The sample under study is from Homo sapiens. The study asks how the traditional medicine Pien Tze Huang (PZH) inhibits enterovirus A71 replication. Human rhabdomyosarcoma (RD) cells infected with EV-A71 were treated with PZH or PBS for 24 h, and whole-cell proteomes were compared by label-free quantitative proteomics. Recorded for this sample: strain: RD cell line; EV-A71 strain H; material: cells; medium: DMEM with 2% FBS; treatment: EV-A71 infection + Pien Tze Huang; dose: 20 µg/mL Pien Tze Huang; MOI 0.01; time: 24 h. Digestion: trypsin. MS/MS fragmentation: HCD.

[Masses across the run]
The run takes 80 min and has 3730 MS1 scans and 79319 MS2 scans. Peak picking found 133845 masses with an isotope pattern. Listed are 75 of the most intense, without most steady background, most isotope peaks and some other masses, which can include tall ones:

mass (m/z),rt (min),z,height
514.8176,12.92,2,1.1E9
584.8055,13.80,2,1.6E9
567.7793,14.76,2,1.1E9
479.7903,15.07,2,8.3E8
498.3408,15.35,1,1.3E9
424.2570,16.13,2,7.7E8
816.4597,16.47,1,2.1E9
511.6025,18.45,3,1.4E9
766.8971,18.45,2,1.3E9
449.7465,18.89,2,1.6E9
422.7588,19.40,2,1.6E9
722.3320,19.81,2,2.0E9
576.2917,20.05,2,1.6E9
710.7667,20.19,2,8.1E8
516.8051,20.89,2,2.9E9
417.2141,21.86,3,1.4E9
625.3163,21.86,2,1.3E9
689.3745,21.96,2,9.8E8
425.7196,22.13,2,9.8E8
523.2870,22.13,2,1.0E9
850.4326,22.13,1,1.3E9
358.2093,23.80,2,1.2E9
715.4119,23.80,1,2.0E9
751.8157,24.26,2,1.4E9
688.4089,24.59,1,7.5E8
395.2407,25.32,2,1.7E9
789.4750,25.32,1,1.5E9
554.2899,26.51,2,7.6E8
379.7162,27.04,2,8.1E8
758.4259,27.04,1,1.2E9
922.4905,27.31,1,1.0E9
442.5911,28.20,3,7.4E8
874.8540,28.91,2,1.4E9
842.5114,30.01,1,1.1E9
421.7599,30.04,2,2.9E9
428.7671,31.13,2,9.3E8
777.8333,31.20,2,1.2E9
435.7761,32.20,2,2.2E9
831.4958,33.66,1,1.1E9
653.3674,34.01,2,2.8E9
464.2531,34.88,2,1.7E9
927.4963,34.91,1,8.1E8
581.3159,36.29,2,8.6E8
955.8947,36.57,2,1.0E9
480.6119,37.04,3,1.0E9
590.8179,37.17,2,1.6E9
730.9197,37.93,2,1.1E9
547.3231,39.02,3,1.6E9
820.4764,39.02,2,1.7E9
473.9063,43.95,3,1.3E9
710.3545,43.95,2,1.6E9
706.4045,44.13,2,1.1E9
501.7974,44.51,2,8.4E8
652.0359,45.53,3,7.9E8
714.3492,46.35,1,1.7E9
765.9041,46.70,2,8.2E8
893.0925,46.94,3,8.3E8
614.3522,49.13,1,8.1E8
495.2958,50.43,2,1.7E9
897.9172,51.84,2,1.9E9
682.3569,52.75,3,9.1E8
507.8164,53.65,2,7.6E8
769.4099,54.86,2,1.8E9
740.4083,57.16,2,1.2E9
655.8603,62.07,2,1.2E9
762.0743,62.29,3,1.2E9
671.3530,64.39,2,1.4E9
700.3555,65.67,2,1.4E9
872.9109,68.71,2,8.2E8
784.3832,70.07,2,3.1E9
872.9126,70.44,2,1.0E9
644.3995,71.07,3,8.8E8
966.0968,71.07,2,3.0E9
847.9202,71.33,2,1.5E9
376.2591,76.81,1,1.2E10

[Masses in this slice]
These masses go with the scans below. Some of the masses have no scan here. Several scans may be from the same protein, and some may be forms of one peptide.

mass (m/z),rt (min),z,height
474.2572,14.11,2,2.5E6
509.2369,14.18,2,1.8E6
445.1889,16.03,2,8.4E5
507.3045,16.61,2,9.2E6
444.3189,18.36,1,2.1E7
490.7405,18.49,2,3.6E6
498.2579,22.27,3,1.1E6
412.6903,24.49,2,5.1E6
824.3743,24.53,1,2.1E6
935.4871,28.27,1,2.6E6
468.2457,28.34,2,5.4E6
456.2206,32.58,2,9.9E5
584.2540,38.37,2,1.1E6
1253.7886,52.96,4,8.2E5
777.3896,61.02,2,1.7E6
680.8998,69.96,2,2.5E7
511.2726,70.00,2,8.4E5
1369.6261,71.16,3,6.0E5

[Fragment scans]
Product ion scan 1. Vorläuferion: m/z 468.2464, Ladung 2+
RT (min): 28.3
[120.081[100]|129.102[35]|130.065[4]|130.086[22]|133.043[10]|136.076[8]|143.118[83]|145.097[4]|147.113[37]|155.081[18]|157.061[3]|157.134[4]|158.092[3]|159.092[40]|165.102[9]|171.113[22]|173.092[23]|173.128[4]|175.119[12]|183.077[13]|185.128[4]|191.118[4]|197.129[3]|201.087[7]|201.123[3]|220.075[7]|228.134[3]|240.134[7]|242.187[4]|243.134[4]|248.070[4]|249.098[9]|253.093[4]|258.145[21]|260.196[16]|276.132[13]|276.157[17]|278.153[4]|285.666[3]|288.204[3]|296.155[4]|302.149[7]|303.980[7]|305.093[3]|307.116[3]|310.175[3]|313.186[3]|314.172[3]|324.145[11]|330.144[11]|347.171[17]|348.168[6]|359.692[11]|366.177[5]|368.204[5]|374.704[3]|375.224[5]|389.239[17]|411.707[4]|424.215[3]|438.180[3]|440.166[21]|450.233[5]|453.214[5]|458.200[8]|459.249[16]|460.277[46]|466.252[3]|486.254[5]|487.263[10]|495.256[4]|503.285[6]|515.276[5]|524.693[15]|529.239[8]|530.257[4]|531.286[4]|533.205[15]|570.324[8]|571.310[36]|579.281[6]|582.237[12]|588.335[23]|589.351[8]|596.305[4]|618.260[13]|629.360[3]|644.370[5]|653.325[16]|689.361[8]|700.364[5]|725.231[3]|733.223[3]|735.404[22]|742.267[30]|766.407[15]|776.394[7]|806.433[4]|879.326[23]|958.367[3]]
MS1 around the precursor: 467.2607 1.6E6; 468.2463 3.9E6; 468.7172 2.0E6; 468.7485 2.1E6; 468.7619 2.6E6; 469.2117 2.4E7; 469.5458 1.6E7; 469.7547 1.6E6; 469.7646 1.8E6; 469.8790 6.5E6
Matches:
  EAFQALEK	99%
From: Twinfilin-1 (TWF1, Q12792)
Peak annotations:
- 120.081: F immonium
- 129.102: y1-H2O
- 130.086: y1-NH3
- 147.113: y1
- 173.092: a2
- 183.077: b2-H2O
- 201.087: b2
- 258.145: y2-H2O
- 276.157: y2
- 285.666: y5-H2O^2
- 313.186: internal QAL
- 314.172: internal ALE
- 330.144: b3-H2O
- 347.171: internal AFQ
- 359.692: y6-NH3^2
- 368.204: y6^2
- 389.239: y3
- 458.200: b4-H2O
- 460.277: y4
- 529.239: b5-H2O
- 570.324: y5-H2O
- 571.310: y5-NH3
- 588.335: y5
- 735.404: y6
- 806.433: y7

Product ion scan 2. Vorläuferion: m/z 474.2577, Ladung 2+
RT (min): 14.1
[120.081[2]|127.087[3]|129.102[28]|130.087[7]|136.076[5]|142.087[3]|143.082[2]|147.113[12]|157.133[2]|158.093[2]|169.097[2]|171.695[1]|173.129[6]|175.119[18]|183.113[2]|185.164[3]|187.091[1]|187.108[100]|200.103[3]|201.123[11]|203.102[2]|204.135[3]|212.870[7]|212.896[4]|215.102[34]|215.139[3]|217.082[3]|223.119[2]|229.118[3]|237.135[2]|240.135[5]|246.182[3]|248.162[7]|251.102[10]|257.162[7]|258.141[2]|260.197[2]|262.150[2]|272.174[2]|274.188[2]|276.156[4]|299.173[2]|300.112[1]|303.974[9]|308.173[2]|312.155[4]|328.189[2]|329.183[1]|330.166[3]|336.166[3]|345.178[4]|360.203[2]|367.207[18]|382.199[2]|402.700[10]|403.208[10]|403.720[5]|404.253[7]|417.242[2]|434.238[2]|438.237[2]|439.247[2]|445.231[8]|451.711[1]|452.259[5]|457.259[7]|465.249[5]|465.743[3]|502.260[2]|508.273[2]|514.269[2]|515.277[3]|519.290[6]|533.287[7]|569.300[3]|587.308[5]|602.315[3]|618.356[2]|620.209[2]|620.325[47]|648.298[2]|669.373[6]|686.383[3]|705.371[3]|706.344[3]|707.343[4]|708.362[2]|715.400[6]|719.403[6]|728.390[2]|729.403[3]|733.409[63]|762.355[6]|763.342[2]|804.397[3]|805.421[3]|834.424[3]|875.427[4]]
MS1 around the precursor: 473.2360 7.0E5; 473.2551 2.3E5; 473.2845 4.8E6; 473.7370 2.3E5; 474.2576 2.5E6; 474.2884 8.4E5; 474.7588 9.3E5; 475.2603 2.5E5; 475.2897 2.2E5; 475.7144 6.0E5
Matches:
  DVLSEKEK	99%
From: Regulation of nuclear pre-mRNA domain-containing protein 1B (RPRD1B, Q9NQG5)
Peak annotations:
- 129.102: y1-H2O
- 130.087: y1-NH3
- 147.113: y1
- 173.129: internal LS-CO
- 183.113: internal LS-H2O
- 187.108: a2
- 201.123: internal LS
- 215.102: b2
- 217.082: internal SE
- 258.141: y2-H2O
- 276.156: y2
- 312.155: internal LSE-H2O
- 328.189: b3
- 330.166: internal LSE
- 345.178: internal SEK
- 367.207: y6^2
- 404.253: y3
- 465.249: precursor-H2O^2
- 465.743: precursor-NH3^2
- 515.277: y4-H2O
- 533.287: y4
- 602.315: y5-H2O
- 620.325: y5
- 715.400: y6-H2O
- 733.409: y6

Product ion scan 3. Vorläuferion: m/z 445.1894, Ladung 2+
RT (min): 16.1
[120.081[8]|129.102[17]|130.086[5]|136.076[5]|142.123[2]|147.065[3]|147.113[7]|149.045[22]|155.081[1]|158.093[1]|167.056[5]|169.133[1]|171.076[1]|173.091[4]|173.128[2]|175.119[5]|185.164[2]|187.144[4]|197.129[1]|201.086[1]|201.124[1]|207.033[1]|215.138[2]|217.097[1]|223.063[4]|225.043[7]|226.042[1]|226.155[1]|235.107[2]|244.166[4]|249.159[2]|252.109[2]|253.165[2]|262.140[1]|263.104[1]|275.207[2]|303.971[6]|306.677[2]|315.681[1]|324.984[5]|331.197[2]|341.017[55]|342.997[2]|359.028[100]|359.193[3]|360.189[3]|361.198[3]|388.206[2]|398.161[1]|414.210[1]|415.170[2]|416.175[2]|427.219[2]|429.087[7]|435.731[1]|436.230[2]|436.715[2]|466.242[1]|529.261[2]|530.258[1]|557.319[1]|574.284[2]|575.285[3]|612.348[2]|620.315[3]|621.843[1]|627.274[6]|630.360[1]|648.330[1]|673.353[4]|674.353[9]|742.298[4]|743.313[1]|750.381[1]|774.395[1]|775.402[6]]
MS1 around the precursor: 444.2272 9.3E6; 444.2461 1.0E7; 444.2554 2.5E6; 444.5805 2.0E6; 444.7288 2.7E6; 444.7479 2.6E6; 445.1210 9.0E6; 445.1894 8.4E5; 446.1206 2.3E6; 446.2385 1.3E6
Matches:
  FDSSYDR	80%
  anything else	20%
From: Peptidyl-prolyl cis-trans isomerase FKBP10 (FKBP10, Q96AY3) (or a close relative), if the peptide is right
Peak annotations:
- 120.081: F immonium
- 136.076: Y immonium
- 158.093: y1-NH3
- 175.119: y1
- 235.107: a2
- 263.104: b2
- 627.274: y5
- 742.298: y6

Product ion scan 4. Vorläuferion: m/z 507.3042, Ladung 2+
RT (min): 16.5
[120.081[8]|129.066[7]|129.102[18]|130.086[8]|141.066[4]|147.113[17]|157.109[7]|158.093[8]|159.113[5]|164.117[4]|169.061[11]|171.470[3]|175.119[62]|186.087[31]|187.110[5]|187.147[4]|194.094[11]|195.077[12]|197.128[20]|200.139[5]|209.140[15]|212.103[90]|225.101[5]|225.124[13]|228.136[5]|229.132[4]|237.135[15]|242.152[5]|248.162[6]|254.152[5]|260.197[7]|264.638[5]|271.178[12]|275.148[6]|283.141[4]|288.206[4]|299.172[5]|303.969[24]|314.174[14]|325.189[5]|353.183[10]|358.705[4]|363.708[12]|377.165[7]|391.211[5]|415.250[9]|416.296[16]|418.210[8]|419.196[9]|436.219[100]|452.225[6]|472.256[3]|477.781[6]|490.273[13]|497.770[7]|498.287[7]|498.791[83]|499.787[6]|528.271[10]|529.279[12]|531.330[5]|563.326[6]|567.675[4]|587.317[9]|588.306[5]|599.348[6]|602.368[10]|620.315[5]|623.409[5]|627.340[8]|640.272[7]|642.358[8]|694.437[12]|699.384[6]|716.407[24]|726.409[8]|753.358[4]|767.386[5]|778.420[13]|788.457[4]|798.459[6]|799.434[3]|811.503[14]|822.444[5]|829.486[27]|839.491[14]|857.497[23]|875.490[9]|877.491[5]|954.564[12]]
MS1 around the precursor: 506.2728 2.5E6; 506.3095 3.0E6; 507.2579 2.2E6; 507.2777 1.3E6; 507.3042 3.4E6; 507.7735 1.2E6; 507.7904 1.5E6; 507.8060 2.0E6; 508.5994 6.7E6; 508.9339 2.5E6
Matches:
  RYAHVVLR	99%
From: Small ribosomal subunit protein uS13 (RPS18, P62269)
Peak annotations:
- 157.109: y1-H2O
- 158.093: y1-NH3
- 175.119: y1
- 264.638: b4^2
- 271.178: y2-NH3
- 288.206: y2
- 314.174: b5^2
- 363.708: b6^2
- 391.211: b3
- 498.791: precursor-NH3^2
- 528.271: b4
- 599.348: a5
- 623.409: y5
- 627.340: b5
- 694.437: y6
- 726.409: b6
- 811.503: a7
- 839.491: b7
- 857.497: y7

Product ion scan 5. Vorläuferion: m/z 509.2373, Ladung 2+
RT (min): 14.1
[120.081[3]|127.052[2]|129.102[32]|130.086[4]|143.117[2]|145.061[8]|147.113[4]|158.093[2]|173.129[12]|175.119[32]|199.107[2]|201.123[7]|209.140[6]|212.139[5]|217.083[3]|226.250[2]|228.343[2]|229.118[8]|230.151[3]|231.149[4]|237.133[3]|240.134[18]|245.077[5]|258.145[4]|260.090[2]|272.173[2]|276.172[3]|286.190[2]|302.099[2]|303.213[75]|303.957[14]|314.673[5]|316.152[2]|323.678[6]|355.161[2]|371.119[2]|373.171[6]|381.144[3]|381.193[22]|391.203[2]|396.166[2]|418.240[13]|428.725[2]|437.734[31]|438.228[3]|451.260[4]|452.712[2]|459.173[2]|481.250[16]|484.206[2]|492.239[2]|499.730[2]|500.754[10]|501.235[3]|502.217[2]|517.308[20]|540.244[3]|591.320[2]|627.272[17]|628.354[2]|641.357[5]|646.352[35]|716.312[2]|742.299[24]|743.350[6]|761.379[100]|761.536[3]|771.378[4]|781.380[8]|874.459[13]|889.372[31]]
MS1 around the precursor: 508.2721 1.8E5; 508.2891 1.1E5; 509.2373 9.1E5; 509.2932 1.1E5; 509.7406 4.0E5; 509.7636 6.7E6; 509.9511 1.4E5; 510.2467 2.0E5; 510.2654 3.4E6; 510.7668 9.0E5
Matches:
  KFDSSYDR	98%
From: Peptidyl-prolyl cis-trans isomerase FKBP10 (FKBP10, Q96AY3) (or a close relative)
Peak annotations:
- 120.081: F immonium
- 158.093: y1-NH3
- 175.119: y1
- 276.172: b2
- 391.203: b3
- 540.244: y4
- 627.272: y5
- 742.299: y6
- 889.372: y7
Another precursor seems to contribute: GSIDEVDKR (2+, m/z 509.76): b2 145.061, b3 258.145, y2 303.213, b4 373.171, y3 418.240, b5 502.217, y4 517.308, y5 646.352, b7 716.312, y6 761.379

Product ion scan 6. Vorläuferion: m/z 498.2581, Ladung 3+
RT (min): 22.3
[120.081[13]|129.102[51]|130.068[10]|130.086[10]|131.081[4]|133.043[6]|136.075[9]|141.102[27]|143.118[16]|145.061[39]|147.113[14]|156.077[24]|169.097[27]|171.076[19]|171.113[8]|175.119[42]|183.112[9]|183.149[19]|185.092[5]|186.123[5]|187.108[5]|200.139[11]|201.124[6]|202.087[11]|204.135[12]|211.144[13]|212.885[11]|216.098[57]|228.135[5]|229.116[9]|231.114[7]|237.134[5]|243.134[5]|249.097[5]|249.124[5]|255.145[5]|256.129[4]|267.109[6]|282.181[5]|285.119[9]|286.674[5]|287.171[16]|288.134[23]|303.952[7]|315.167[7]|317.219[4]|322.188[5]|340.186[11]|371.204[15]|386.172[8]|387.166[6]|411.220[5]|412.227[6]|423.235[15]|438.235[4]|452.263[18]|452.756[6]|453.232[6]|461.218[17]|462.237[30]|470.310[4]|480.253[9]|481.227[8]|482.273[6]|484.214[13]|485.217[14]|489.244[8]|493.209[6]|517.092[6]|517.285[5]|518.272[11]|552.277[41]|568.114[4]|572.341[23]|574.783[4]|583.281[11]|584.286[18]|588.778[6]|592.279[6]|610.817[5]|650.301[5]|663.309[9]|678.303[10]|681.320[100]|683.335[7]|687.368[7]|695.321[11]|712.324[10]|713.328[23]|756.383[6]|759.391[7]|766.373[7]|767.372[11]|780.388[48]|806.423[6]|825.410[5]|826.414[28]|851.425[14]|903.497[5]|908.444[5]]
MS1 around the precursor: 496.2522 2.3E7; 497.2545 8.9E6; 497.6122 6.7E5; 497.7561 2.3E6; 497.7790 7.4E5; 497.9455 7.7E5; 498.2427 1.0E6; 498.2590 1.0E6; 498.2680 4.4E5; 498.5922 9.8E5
Matches:
  RVDFC(+57.02)KDPSAIGK	90%
From: Caspase-6 (CASP6, P55212)
Peak annotations:
- 120.081: b2-NH3^2
- 129.102: y1-H2O
- 130.086: y1-NH3
- 133.043: C(cam) immonium
- 147.113: y1
- 186.123: y2-H2O
- 187.108: y2-NH3
- 204.135: y2
- 286.674: y6^2
- 317.219: y3
- 371.204: b3
- 461.218: b7^2
- 518.272: b4
- 572.341: y6
- 588.778: b10^2
- 678.303: b5
- 687.368: y7
Another precursor seems to contribute: SGAVEETFR (2+, m/z 498.25): b2 145.061, y1 175.119, b3 216.098, b4 315.167, y2 322.188, y3 423.235, y4 552.277, y5 681.320, y6 780.388, y7 851.425, y8 908.444

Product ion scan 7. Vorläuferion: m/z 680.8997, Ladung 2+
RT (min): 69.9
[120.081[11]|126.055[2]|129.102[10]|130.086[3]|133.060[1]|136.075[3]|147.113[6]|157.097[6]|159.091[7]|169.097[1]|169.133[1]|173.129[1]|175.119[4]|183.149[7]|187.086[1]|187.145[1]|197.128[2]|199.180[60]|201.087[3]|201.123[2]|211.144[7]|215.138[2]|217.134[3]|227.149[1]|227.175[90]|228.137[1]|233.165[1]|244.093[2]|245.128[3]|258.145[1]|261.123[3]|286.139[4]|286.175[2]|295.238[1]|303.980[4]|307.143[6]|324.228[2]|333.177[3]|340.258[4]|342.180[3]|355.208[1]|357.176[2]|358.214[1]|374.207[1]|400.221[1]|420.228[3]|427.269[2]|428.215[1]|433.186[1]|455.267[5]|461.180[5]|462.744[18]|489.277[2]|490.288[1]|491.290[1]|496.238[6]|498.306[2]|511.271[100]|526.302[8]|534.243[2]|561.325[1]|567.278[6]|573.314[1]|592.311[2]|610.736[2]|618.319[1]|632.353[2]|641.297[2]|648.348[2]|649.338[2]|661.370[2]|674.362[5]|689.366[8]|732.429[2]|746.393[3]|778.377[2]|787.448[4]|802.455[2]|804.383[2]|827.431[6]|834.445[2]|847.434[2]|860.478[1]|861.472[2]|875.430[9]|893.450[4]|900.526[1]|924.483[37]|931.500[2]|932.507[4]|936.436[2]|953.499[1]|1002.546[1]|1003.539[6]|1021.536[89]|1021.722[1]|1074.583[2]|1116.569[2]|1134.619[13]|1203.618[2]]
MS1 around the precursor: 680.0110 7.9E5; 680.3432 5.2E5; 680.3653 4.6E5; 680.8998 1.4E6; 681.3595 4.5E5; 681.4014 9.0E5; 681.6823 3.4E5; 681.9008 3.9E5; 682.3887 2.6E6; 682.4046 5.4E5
Matches:
  IIIPPFLAYGEK	99%
From: Peptidyl-prolyl cis-trans isomerase FKBP10 (FKBP10, Q96AY3)
Peak annotations:
- 120.081: F immonium
- 129.102: y1-H2O
- 130.086: y1-NH3
- 136.075: Y immonium
- 147.113: y1
- 183.149: internal IP-CO
- 199.180: a2
- 211.144: internal IP
- 217.134: internal PF-CO
- 227.175: b2
- 245.128: internal PF
- 258.145: y2-H2O
- 324.228: internal IIP
- 333.177: y3
- 340.258: b3
- 342.180: internal PPF
- 358.214: internal PFL
- 455.267: internal IPPF
- 462.744: y8^2
- 496.238: y4
- 511.271: y9^2
- 526.302: internal PPFLA
- 567.278: y5
- 592.311: internal PFLAY
- 649.338: internal PFLAYG
- 689.366: internal PPFLAY
- 827.431: y7
- 924.483: y8
- 1021.536: y9
- 1134.619: y10

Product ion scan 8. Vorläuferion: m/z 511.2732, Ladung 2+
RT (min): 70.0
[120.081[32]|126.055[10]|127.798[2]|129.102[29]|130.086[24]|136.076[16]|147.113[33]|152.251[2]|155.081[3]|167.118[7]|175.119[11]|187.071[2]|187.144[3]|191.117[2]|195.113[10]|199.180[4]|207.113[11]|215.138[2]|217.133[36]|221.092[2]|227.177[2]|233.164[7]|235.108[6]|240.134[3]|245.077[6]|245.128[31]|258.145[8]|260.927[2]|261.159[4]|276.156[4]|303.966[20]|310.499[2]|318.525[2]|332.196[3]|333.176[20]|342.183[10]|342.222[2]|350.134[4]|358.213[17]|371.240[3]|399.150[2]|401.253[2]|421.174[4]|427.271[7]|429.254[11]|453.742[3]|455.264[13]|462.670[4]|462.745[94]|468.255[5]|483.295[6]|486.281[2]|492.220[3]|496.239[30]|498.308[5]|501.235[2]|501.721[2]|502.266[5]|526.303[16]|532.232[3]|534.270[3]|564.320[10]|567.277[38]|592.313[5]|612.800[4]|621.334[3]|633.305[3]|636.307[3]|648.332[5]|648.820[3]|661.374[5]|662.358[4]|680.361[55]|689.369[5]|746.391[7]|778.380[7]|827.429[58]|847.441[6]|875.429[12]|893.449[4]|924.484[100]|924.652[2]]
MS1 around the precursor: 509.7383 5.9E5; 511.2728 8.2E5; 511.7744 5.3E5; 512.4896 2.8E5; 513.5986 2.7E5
Against scan 7, this peptide measures about 339.25 Da lighter. Shared peaks include that scan's y1, y3, y4, y5, y7, y8 and y8^2.
Matches:
  PPFLAYGEK	99%
From: Peptidyl-prolyl cis-trans isomerase FKBP10 (FKBP10, Q96AY3)
Peak annotations:
- 120.081: F immonium
- 129.102: y1-H2O
- 130.086: y1-NH3
- 136.076: Y immonium
- 147.113: y1
- 167.118: a2
- 187.071: internal GE
- 195.113: b2
- 207.113: internal AY-CO
- 217.133: internal PF-CO
- 221.092: internal YG
- 233.164: internal FL-CO
- 235.108: internal AY
- 245.128: internal PF
- 258.145: y2-H2O
- 261.159: internal FL
- 276.156: y2
- 332.196: internal FLA
- 333.176: y3
- 342.183: b3
- 350.134: internal YGE
- 358.213: internal PFL
- 421.174: internal AYGE
- 427.271: a4
- 453.742: y8-H2O^2
- 455.264: b4
- 462.745: y8^2
- 496.239: y4
- 498.308: a5
- 502.266: precursor-H2O^2
- 526.303: b5
- 567.277: y5
- 592.313: internal PFLAY
- 661.374: a6
- 680.361: y6
- 689.369: b6
- 746.391: b7
- 827.429: y7
- 875.429: b8
- 924.484: y8

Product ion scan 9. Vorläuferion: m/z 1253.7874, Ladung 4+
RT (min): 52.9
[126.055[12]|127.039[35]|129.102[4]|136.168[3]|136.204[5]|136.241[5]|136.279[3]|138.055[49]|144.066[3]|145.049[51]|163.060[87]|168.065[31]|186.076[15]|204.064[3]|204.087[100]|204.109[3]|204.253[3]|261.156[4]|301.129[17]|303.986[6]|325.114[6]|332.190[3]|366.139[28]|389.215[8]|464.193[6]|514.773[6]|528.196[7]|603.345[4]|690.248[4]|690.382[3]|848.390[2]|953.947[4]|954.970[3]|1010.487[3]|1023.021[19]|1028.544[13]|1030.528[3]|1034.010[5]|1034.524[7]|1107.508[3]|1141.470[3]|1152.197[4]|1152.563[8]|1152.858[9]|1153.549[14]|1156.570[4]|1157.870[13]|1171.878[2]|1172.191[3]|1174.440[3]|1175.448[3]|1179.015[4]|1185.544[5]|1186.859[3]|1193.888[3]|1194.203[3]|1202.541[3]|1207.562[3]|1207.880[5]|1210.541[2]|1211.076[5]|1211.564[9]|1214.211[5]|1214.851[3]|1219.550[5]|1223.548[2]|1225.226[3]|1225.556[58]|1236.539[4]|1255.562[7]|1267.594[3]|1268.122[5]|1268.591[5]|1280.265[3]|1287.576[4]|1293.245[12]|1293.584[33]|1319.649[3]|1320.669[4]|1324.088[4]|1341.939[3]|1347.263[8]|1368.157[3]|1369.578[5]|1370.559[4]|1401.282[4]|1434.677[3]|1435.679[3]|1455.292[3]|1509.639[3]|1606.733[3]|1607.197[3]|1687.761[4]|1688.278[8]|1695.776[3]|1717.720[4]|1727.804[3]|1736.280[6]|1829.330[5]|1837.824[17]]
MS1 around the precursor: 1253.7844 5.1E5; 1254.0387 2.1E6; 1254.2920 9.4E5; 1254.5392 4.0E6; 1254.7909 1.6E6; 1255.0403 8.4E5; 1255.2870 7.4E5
Matches:
  YHYN(+1540.53)C(+57.02)SLLDGTQLFTSHDYGAPQEATLGANK	90%
From: Peptidyl-prolyl cis-trans isomerase FKBP10 (FKBP10, Q96AY3)
Peak annotations:
- 129.102: y1-H2O
- 138.055: ox HexNAc fragment
- 144.066: ox HexNAc fragment
- 168.065: ox HexNAc-2H2O
- 186.076: ox HexNAc-H2O
- 204.087: ox HexNAc
- 261.156: y2
- 301.129: b2
- 332.190: y3
- 366.139: ox HexHexNAc
- 389.215: y4
- 464.193: b3
- 514.773: y10^2
- 528.196: ox Hex2HexNAc
- 603.345: y6
- 848.390: b14-NH3^2
- 953.947: y18^2
- 1010.487: y19^2
- 1028.544: y10
- 1153.549: y22^2
- 1157.870: Y0^3
- 1202.541: y23-NH3^2
- 1211.076: y23^2
- 1225.556: Y1^3
- 1267.594: y24^2
- 1293.245: Y2^3
- 1293.584: Y2^3 isotope
- 1319.649: y13
- 1347.263: Y3^3
- 1401.282: Y4^3
- 1434.677: y14
- 1435.679: y14 isotope
- 1455.292: Y5^3
- 1695.776: b14-NH3
- 1736.280: Y0^2
- 1837.824: Y1^2

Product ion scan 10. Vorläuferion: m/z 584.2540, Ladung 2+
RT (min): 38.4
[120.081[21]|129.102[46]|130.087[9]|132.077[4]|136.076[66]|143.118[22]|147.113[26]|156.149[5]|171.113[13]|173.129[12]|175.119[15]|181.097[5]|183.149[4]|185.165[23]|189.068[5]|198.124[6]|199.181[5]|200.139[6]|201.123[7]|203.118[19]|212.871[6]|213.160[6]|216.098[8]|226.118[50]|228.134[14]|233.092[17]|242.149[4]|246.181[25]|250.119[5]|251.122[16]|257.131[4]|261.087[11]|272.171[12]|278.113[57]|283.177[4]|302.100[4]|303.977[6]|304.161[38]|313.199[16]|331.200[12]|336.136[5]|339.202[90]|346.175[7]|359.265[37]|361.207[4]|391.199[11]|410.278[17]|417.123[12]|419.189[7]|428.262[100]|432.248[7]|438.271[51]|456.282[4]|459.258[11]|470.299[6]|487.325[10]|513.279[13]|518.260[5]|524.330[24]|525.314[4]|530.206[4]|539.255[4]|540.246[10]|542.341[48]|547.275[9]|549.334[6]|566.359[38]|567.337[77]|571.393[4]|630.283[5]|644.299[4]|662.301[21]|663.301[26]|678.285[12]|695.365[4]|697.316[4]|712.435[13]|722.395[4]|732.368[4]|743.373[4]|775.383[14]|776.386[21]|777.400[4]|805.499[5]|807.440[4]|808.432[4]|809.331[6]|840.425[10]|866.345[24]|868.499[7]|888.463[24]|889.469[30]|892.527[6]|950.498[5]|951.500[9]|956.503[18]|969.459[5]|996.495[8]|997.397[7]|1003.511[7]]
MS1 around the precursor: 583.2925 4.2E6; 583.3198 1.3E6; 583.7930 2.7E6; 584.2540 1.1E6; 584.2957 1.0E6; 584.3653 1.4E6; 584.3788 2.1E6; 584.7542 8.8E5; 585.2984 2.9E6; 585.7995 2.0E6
Matches:
  GLMGMC(+57.02)VN(+0.98)ER	90%
From: Peptidyl-prolyl cis-trans isomerase FKBP10 (FKBP10, Q96AY3)
Peak annotations:
- 143.118: a2
- 171.113: b2
- 175.119: y1
- 304.161: y2
- 419.189: y3
- 518.260: y4
- 678.285: y5
- 809.331: y6
- 866.345: y7
- 997.397: y8

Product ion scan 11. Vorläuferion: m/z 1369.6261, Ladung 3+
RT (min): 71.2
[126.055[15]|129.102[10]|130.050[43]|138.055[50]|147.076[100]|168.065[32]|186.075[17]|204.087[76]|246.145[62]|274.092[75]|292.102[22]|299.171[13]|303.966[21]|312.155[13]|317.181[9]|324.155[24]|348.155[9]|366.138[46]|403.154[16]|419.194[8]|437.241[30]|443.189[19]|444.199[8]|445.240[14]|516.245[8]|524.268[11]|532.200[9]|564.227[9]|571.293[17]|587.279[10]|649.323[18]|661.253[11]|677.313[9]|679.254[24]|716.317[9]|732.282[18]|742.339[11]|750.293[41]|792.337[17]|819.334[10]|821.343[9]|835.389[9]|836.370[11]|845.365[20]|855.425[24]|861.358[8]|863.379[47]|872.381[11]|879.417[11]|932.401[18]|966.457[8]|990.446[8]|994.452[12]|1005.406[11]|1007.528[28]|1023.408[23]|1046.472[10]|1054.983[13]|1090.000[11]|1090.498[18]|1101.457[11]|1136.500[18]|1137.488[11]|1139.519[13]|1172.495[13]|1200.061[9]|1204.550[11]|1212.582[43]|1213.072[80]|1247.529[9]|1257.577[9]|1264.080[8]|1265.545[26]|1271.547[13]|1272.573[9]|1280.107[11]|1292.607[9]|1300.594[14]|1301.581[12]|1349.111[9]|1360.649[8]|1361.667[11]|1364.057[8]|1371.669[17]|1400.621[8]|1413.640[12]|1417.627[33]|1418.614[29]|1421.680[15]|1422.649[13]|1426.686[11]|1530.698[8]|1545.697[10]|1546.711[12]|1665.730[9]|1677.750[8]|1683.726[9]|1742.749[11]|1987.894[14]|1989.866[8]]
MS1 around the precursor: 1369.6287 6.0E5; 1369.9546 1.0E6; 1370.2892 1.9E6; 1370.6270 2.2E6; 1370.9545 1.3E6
Matches:
  ADDTFEALC(+57.02)IEPFSSPPELPDVMKPQDSGSSANEQAVQ	90%
From: Elongin-B (ELOB, Q15370)
Peak annotations:
- 130.050: y1-NH3
- 147.076: y1
- 246.145: y2
- 299.171: y3-H2O
- 312.155: internal PDV
- 317.181: y3
- 324.155: internal PPE
- 348.155: internal FEA
- 419.194: internal PFSS
- 437.241: internal PPEL
- 443.189: internal ANEQ
- 445.240: y4
- 516.245: internal LC(+57.02)IE
- 532.200: b5-H2O
- 571.293: internal PDVMK
- 649.323: internal PPELPD
- 661.253: b6-H2O
- 679.254: b6
- 732.282: b7-H2O
- 742.339: y7-NH3
- 750.293: b7
- 845.365: b8-H2O
- 863.379: b8
- 879.417: y17-H2O^2
- 990.446: y10
- 994.452: y19^2
- 1005.406: b9-H2O
- 1023.408: b9
- 1136.500: b10
- 1212.582: y23^2
- 1247.529: b11-H2O
- 1265.545: b11
- 1417.627: y14
- 1421.680: y27^2
- 1545.697: y15
- 1546.711: y15 isotope
- 1665.730: b15-H2O
- 1683.726: b15
- 1987.894: y19

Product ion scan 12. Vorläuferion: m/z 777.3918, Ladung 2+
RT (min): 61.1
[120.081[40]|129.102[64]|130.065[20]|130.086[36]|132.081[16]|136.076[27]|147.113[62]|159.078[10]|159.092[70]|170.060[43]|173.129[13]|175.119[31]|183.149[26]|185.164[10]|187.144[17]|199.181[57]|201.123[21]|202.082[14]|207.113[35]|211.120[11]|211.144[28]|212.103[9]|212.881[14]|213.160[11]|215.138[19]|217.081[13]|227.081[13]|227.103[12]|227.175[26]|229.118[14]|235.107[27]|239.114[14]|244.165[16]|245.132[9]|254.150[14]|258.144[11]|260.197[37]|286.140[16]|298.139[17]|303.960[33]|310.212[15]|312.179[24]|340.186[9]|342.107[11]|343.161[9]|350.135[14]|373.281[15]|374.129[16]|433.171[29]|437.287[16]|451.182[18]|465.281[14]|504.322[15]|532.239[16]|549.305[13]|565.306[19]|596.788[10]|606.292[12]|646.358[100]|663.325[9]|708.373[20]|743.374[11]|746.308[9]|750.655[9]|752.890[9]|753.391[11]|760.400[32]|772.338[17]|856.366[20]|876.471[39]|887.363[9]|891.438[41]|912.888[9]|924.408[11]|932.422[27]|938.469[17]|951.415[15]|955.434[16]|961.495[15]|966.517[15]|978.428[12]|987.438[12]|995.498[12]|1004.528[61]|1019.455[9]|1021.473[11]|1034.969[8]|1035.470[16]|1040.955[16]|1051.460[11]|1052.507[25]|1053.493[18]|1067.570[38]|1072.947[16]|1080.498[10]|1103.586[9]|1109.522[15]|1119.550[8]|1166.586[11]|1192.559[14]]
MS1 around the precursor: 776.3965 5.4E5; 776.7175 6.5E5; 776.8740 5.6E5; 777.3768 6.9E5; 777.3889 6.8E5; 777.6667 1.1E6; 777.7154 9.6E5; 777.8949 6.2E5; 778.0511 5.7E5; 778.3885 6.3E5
Matches:
  SFDTVIMNPPFGTK	99%
From: rRNA N(6)-adenosine-methyltransferase METTL5 (METTL5, Q9NRN9)
Peak annotations:
- 120.081: F immonium
- 129.102: y1-H2O
- 130.086: y1-NH3
- 147.113: y1
- 207.113: a2
- 235.107: b2
- 350.135: b3
- 433.171: b4-H2O
- 451.182: b4
- 532.239: b5-H2O
- 549.305: y5
- 646.358: y6
- 663.325: b6
- 743.374: y7-NH3
- 760.400: y7
- 891.438: y8
- 1004.528: y9
- 1103.586: y10

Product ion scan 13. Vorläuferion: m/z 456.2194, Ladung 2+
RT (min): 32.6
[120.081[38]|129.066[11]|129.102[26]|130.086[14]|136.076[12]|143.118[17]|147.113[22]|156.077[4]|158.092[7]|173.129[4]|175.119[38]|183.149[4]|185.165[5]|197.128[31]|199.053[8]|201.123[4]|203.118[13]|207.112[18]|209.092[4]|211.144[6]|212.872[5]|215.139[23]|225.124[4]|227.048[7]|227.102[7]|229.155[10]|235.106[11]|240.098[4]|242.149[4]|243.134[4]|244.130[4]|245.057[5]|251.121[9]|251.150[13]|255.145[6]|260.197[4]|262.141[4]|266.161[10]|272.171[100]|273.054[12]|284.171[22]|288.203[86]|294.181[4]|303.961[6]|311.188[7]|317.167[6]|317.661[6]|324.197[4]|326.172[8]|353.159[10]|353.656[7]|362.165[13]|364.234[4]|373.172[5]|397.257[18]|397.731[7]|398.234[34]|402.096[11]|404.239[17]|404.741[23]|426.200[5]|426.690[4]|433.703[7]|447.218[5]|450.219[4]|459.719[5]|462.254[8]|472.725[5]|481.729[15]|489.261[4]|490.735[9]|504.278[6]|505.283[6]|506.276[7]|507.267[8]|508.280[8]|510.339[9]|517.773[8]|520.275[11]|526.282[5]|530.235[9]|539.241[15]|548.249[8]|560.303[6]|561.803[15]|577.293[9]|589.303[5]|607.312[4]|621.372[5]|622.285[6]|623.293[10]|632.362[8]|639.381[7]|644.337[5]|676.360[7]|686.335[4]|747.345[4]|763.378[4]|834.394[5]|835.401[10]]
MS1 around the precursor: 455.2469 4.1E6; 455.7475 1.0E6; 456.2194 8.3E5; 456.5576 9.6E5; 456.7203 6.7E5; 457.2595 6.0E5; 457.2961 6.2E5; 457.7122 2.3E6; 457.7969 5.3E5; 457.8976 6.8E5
Matches:
  C(+39.99)EEILHK	40%
  anything else	60%
From: Tyrosine-protein kinase BAZ1B (BAZ1B, Q9UIG0), if the peptide is right
Peak annotations:
- 129.102: y1-H2O
- 130.086: y1-NH3
- 147.113: y1
- 245.057: a2
- 266.161: y2-H2O
- 273.054: b2
- 284.171: y2
- 311.188: y5-H2O^2
- 397.257: y3
- 402.096: b3
- 510.339: y4
- 621.372: y5-H2O
- 639.381: y5

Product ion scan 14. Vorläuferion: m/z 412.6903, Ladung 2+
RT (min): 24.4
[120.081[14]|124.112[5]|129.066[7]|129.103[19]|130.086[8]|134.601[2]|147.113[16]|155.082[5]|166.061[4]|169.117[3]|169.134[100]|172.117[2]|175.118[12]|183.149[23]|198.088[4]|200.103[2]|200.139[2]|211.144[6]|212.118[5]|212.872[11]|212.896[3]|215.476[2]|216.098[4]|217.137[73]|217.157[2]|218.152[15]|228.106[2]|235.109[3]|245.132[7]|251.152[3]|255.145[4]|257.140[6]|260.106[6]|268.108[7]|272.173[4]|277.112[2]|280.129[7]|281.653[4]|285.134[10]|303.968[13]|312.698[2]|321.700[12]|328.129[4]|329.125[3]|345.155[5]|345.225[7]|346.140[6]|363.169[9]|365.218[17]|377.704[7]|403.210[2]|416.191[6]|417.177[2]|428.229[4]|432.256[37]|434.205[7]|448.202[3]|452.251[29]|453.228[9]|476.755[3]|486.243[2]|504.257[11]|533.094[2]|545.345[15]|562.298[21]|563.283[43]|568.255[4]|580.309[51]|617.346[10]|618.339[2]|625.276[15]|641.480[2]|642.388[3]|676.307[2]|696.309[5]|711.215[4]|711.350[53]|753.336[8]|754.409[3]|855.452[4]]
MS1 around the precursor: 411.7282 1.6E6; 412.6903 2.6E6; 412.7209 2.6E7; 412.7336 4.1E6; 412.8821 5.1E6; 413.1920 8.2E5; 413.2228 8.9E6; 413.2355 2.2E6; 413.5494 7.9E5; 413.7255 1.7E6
Matches:
  AGAGDFMR	90%
From: Peptidyl-prolyl cis-trans isomerase FKBP10 (FKBP10, Q96AY3)
Peak annotations:
- 120.081: F immonium
- 129.066: b2
- 175.118: y1
- 200.103: b3
- 453.228: y3
- 568.255: y4
- 625.276: y5
- 696.309: y6
- 753.336: y7

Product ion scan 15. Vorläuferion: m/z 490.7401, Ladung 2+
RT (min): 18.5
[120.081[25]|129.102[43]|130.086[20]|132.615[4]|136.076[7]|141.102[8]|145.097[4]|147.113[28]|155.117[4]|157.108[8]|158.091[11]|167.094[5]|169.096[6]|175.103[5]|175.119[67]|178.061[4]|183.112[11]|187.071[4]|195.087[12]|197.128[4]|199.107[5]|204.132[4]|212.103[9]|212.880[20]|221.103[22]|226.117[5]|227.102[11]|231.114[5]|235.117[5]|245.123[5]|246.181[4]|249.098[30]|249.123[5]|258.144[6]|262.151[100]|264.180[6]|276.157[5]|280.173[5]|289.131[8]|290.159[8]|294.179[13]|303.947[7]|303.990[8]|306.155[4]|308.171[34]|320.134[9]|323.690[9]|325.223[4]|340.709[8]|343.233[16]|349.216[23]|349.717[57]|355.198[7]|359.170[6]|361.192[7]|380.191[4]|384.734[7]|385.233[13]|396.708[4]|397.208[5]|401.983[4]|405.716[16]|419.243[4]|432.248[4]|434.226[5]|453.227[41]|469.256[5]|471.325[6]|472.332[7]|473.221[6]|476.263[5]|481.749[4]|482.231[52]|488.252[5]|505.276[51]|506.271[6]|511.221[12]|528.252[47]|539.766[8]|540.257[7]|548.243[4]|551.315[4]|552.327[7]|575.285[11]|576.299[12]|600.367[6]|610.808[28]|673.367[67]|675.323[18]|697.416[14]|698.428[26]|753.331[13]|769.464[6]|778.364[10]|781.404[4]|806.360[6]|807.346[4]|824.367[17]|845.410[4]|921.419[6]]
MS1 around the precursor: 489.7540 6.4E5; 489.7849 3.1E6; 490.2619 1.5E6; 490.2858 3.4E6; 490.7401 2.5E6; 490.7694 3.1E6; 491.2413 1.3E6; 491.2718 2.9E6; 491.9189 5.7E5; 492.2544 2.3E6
Compared with scan 14, this peptide measures about 156.10 Da heavier. Shared peaks include that scan's y1, y3 and y7.
Matches:
  RAGAGDFMR	98%
From: Peptidyl-prolyl cis-trans isomerase FKBP10 (FKBP10, Q96AY3)
Peak annotations:
- 120.081: F immonium
- 157.108: y1-H2O
- 158.091: y1-NH3
- 175.119: y1
- 289.131: y2-NH3
- 306.155: y2
- 453.227: y3
- 482.231: precursor-NH3^2
- 511.221: b6-NH3
- 528.252: b6
- 675.323: b7
- 753.331: y7
- 778.364: a8
- 806.360: b8
- 807.346: y8-NH3
- 824.367: y8
Another precursor seems to contribute: IGHPAPNFK (2+, m/z 490.77): y1 147.113, y2 294.179, b3 308.171, b5 476.263, y4 505.276, y6 673.367

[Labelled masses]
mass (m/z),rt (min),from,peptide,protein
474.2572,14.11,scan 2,DVLSEKEK,RPRD1B
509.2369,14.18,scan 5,KFDSSYDR,FKBP10 (or a close relative)
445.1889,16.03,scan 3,FDSSYDR (uncertain),"FKBP10 (or a close relative), if the peptide is right"
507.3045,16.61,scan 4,RYAHVVLR,RPS18
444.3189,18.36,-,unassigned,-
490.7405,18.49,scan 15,RAGAGDFMR,FKBP10
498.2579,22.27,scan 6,RVDFC(+57.02)KDPSAIGK,CASP6
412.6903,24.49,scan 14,AGAGDFMR,FKBP10
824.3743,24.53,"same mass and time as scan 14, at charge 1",AGAGDFMR,FKBP10
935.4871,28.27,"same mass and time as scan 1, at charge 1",EAFQALEK,TWF1
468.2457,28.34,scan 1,EAFQALEK,TWF1
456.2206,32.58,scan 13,C(+39.99)EEILHK (only a guess),"BAZ1B, if the peptide is right"
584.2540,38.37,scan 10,GLMGMC(+57.02)VN(+0.98)ER,FKBP10
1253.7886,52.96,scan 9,YHYN(+1540.53)C(+57.02)SLLDGTQLFTSHDYGAPQEATLGANK,FKBP10
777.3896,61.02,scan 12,SFDTVIMNPPFGTK,METTL5
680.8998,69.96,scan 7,IIIPPFLAYGEK,FKBP10
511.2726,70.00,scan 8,PPFLAYGEK,FKBP10
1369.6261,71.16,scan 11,ADDTFEALC(+57.02)IEPFSSPPELPDVMKPQDSGSSANEQAVQ,ELOB

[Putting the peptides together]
- Scans 5, 7, 8, 9, 10, 14 and 15: 7 peptides of Peptidyl-prolyl cis-trans isomerase FKBP10 (FKBP10, Q96AY3). These scans cover residues 78-85, 105-114, 229-240, 282-290 and 404-434 of its 582 residues. 1 of the peptides could also come from a close relative. Scan 3 may belong here too.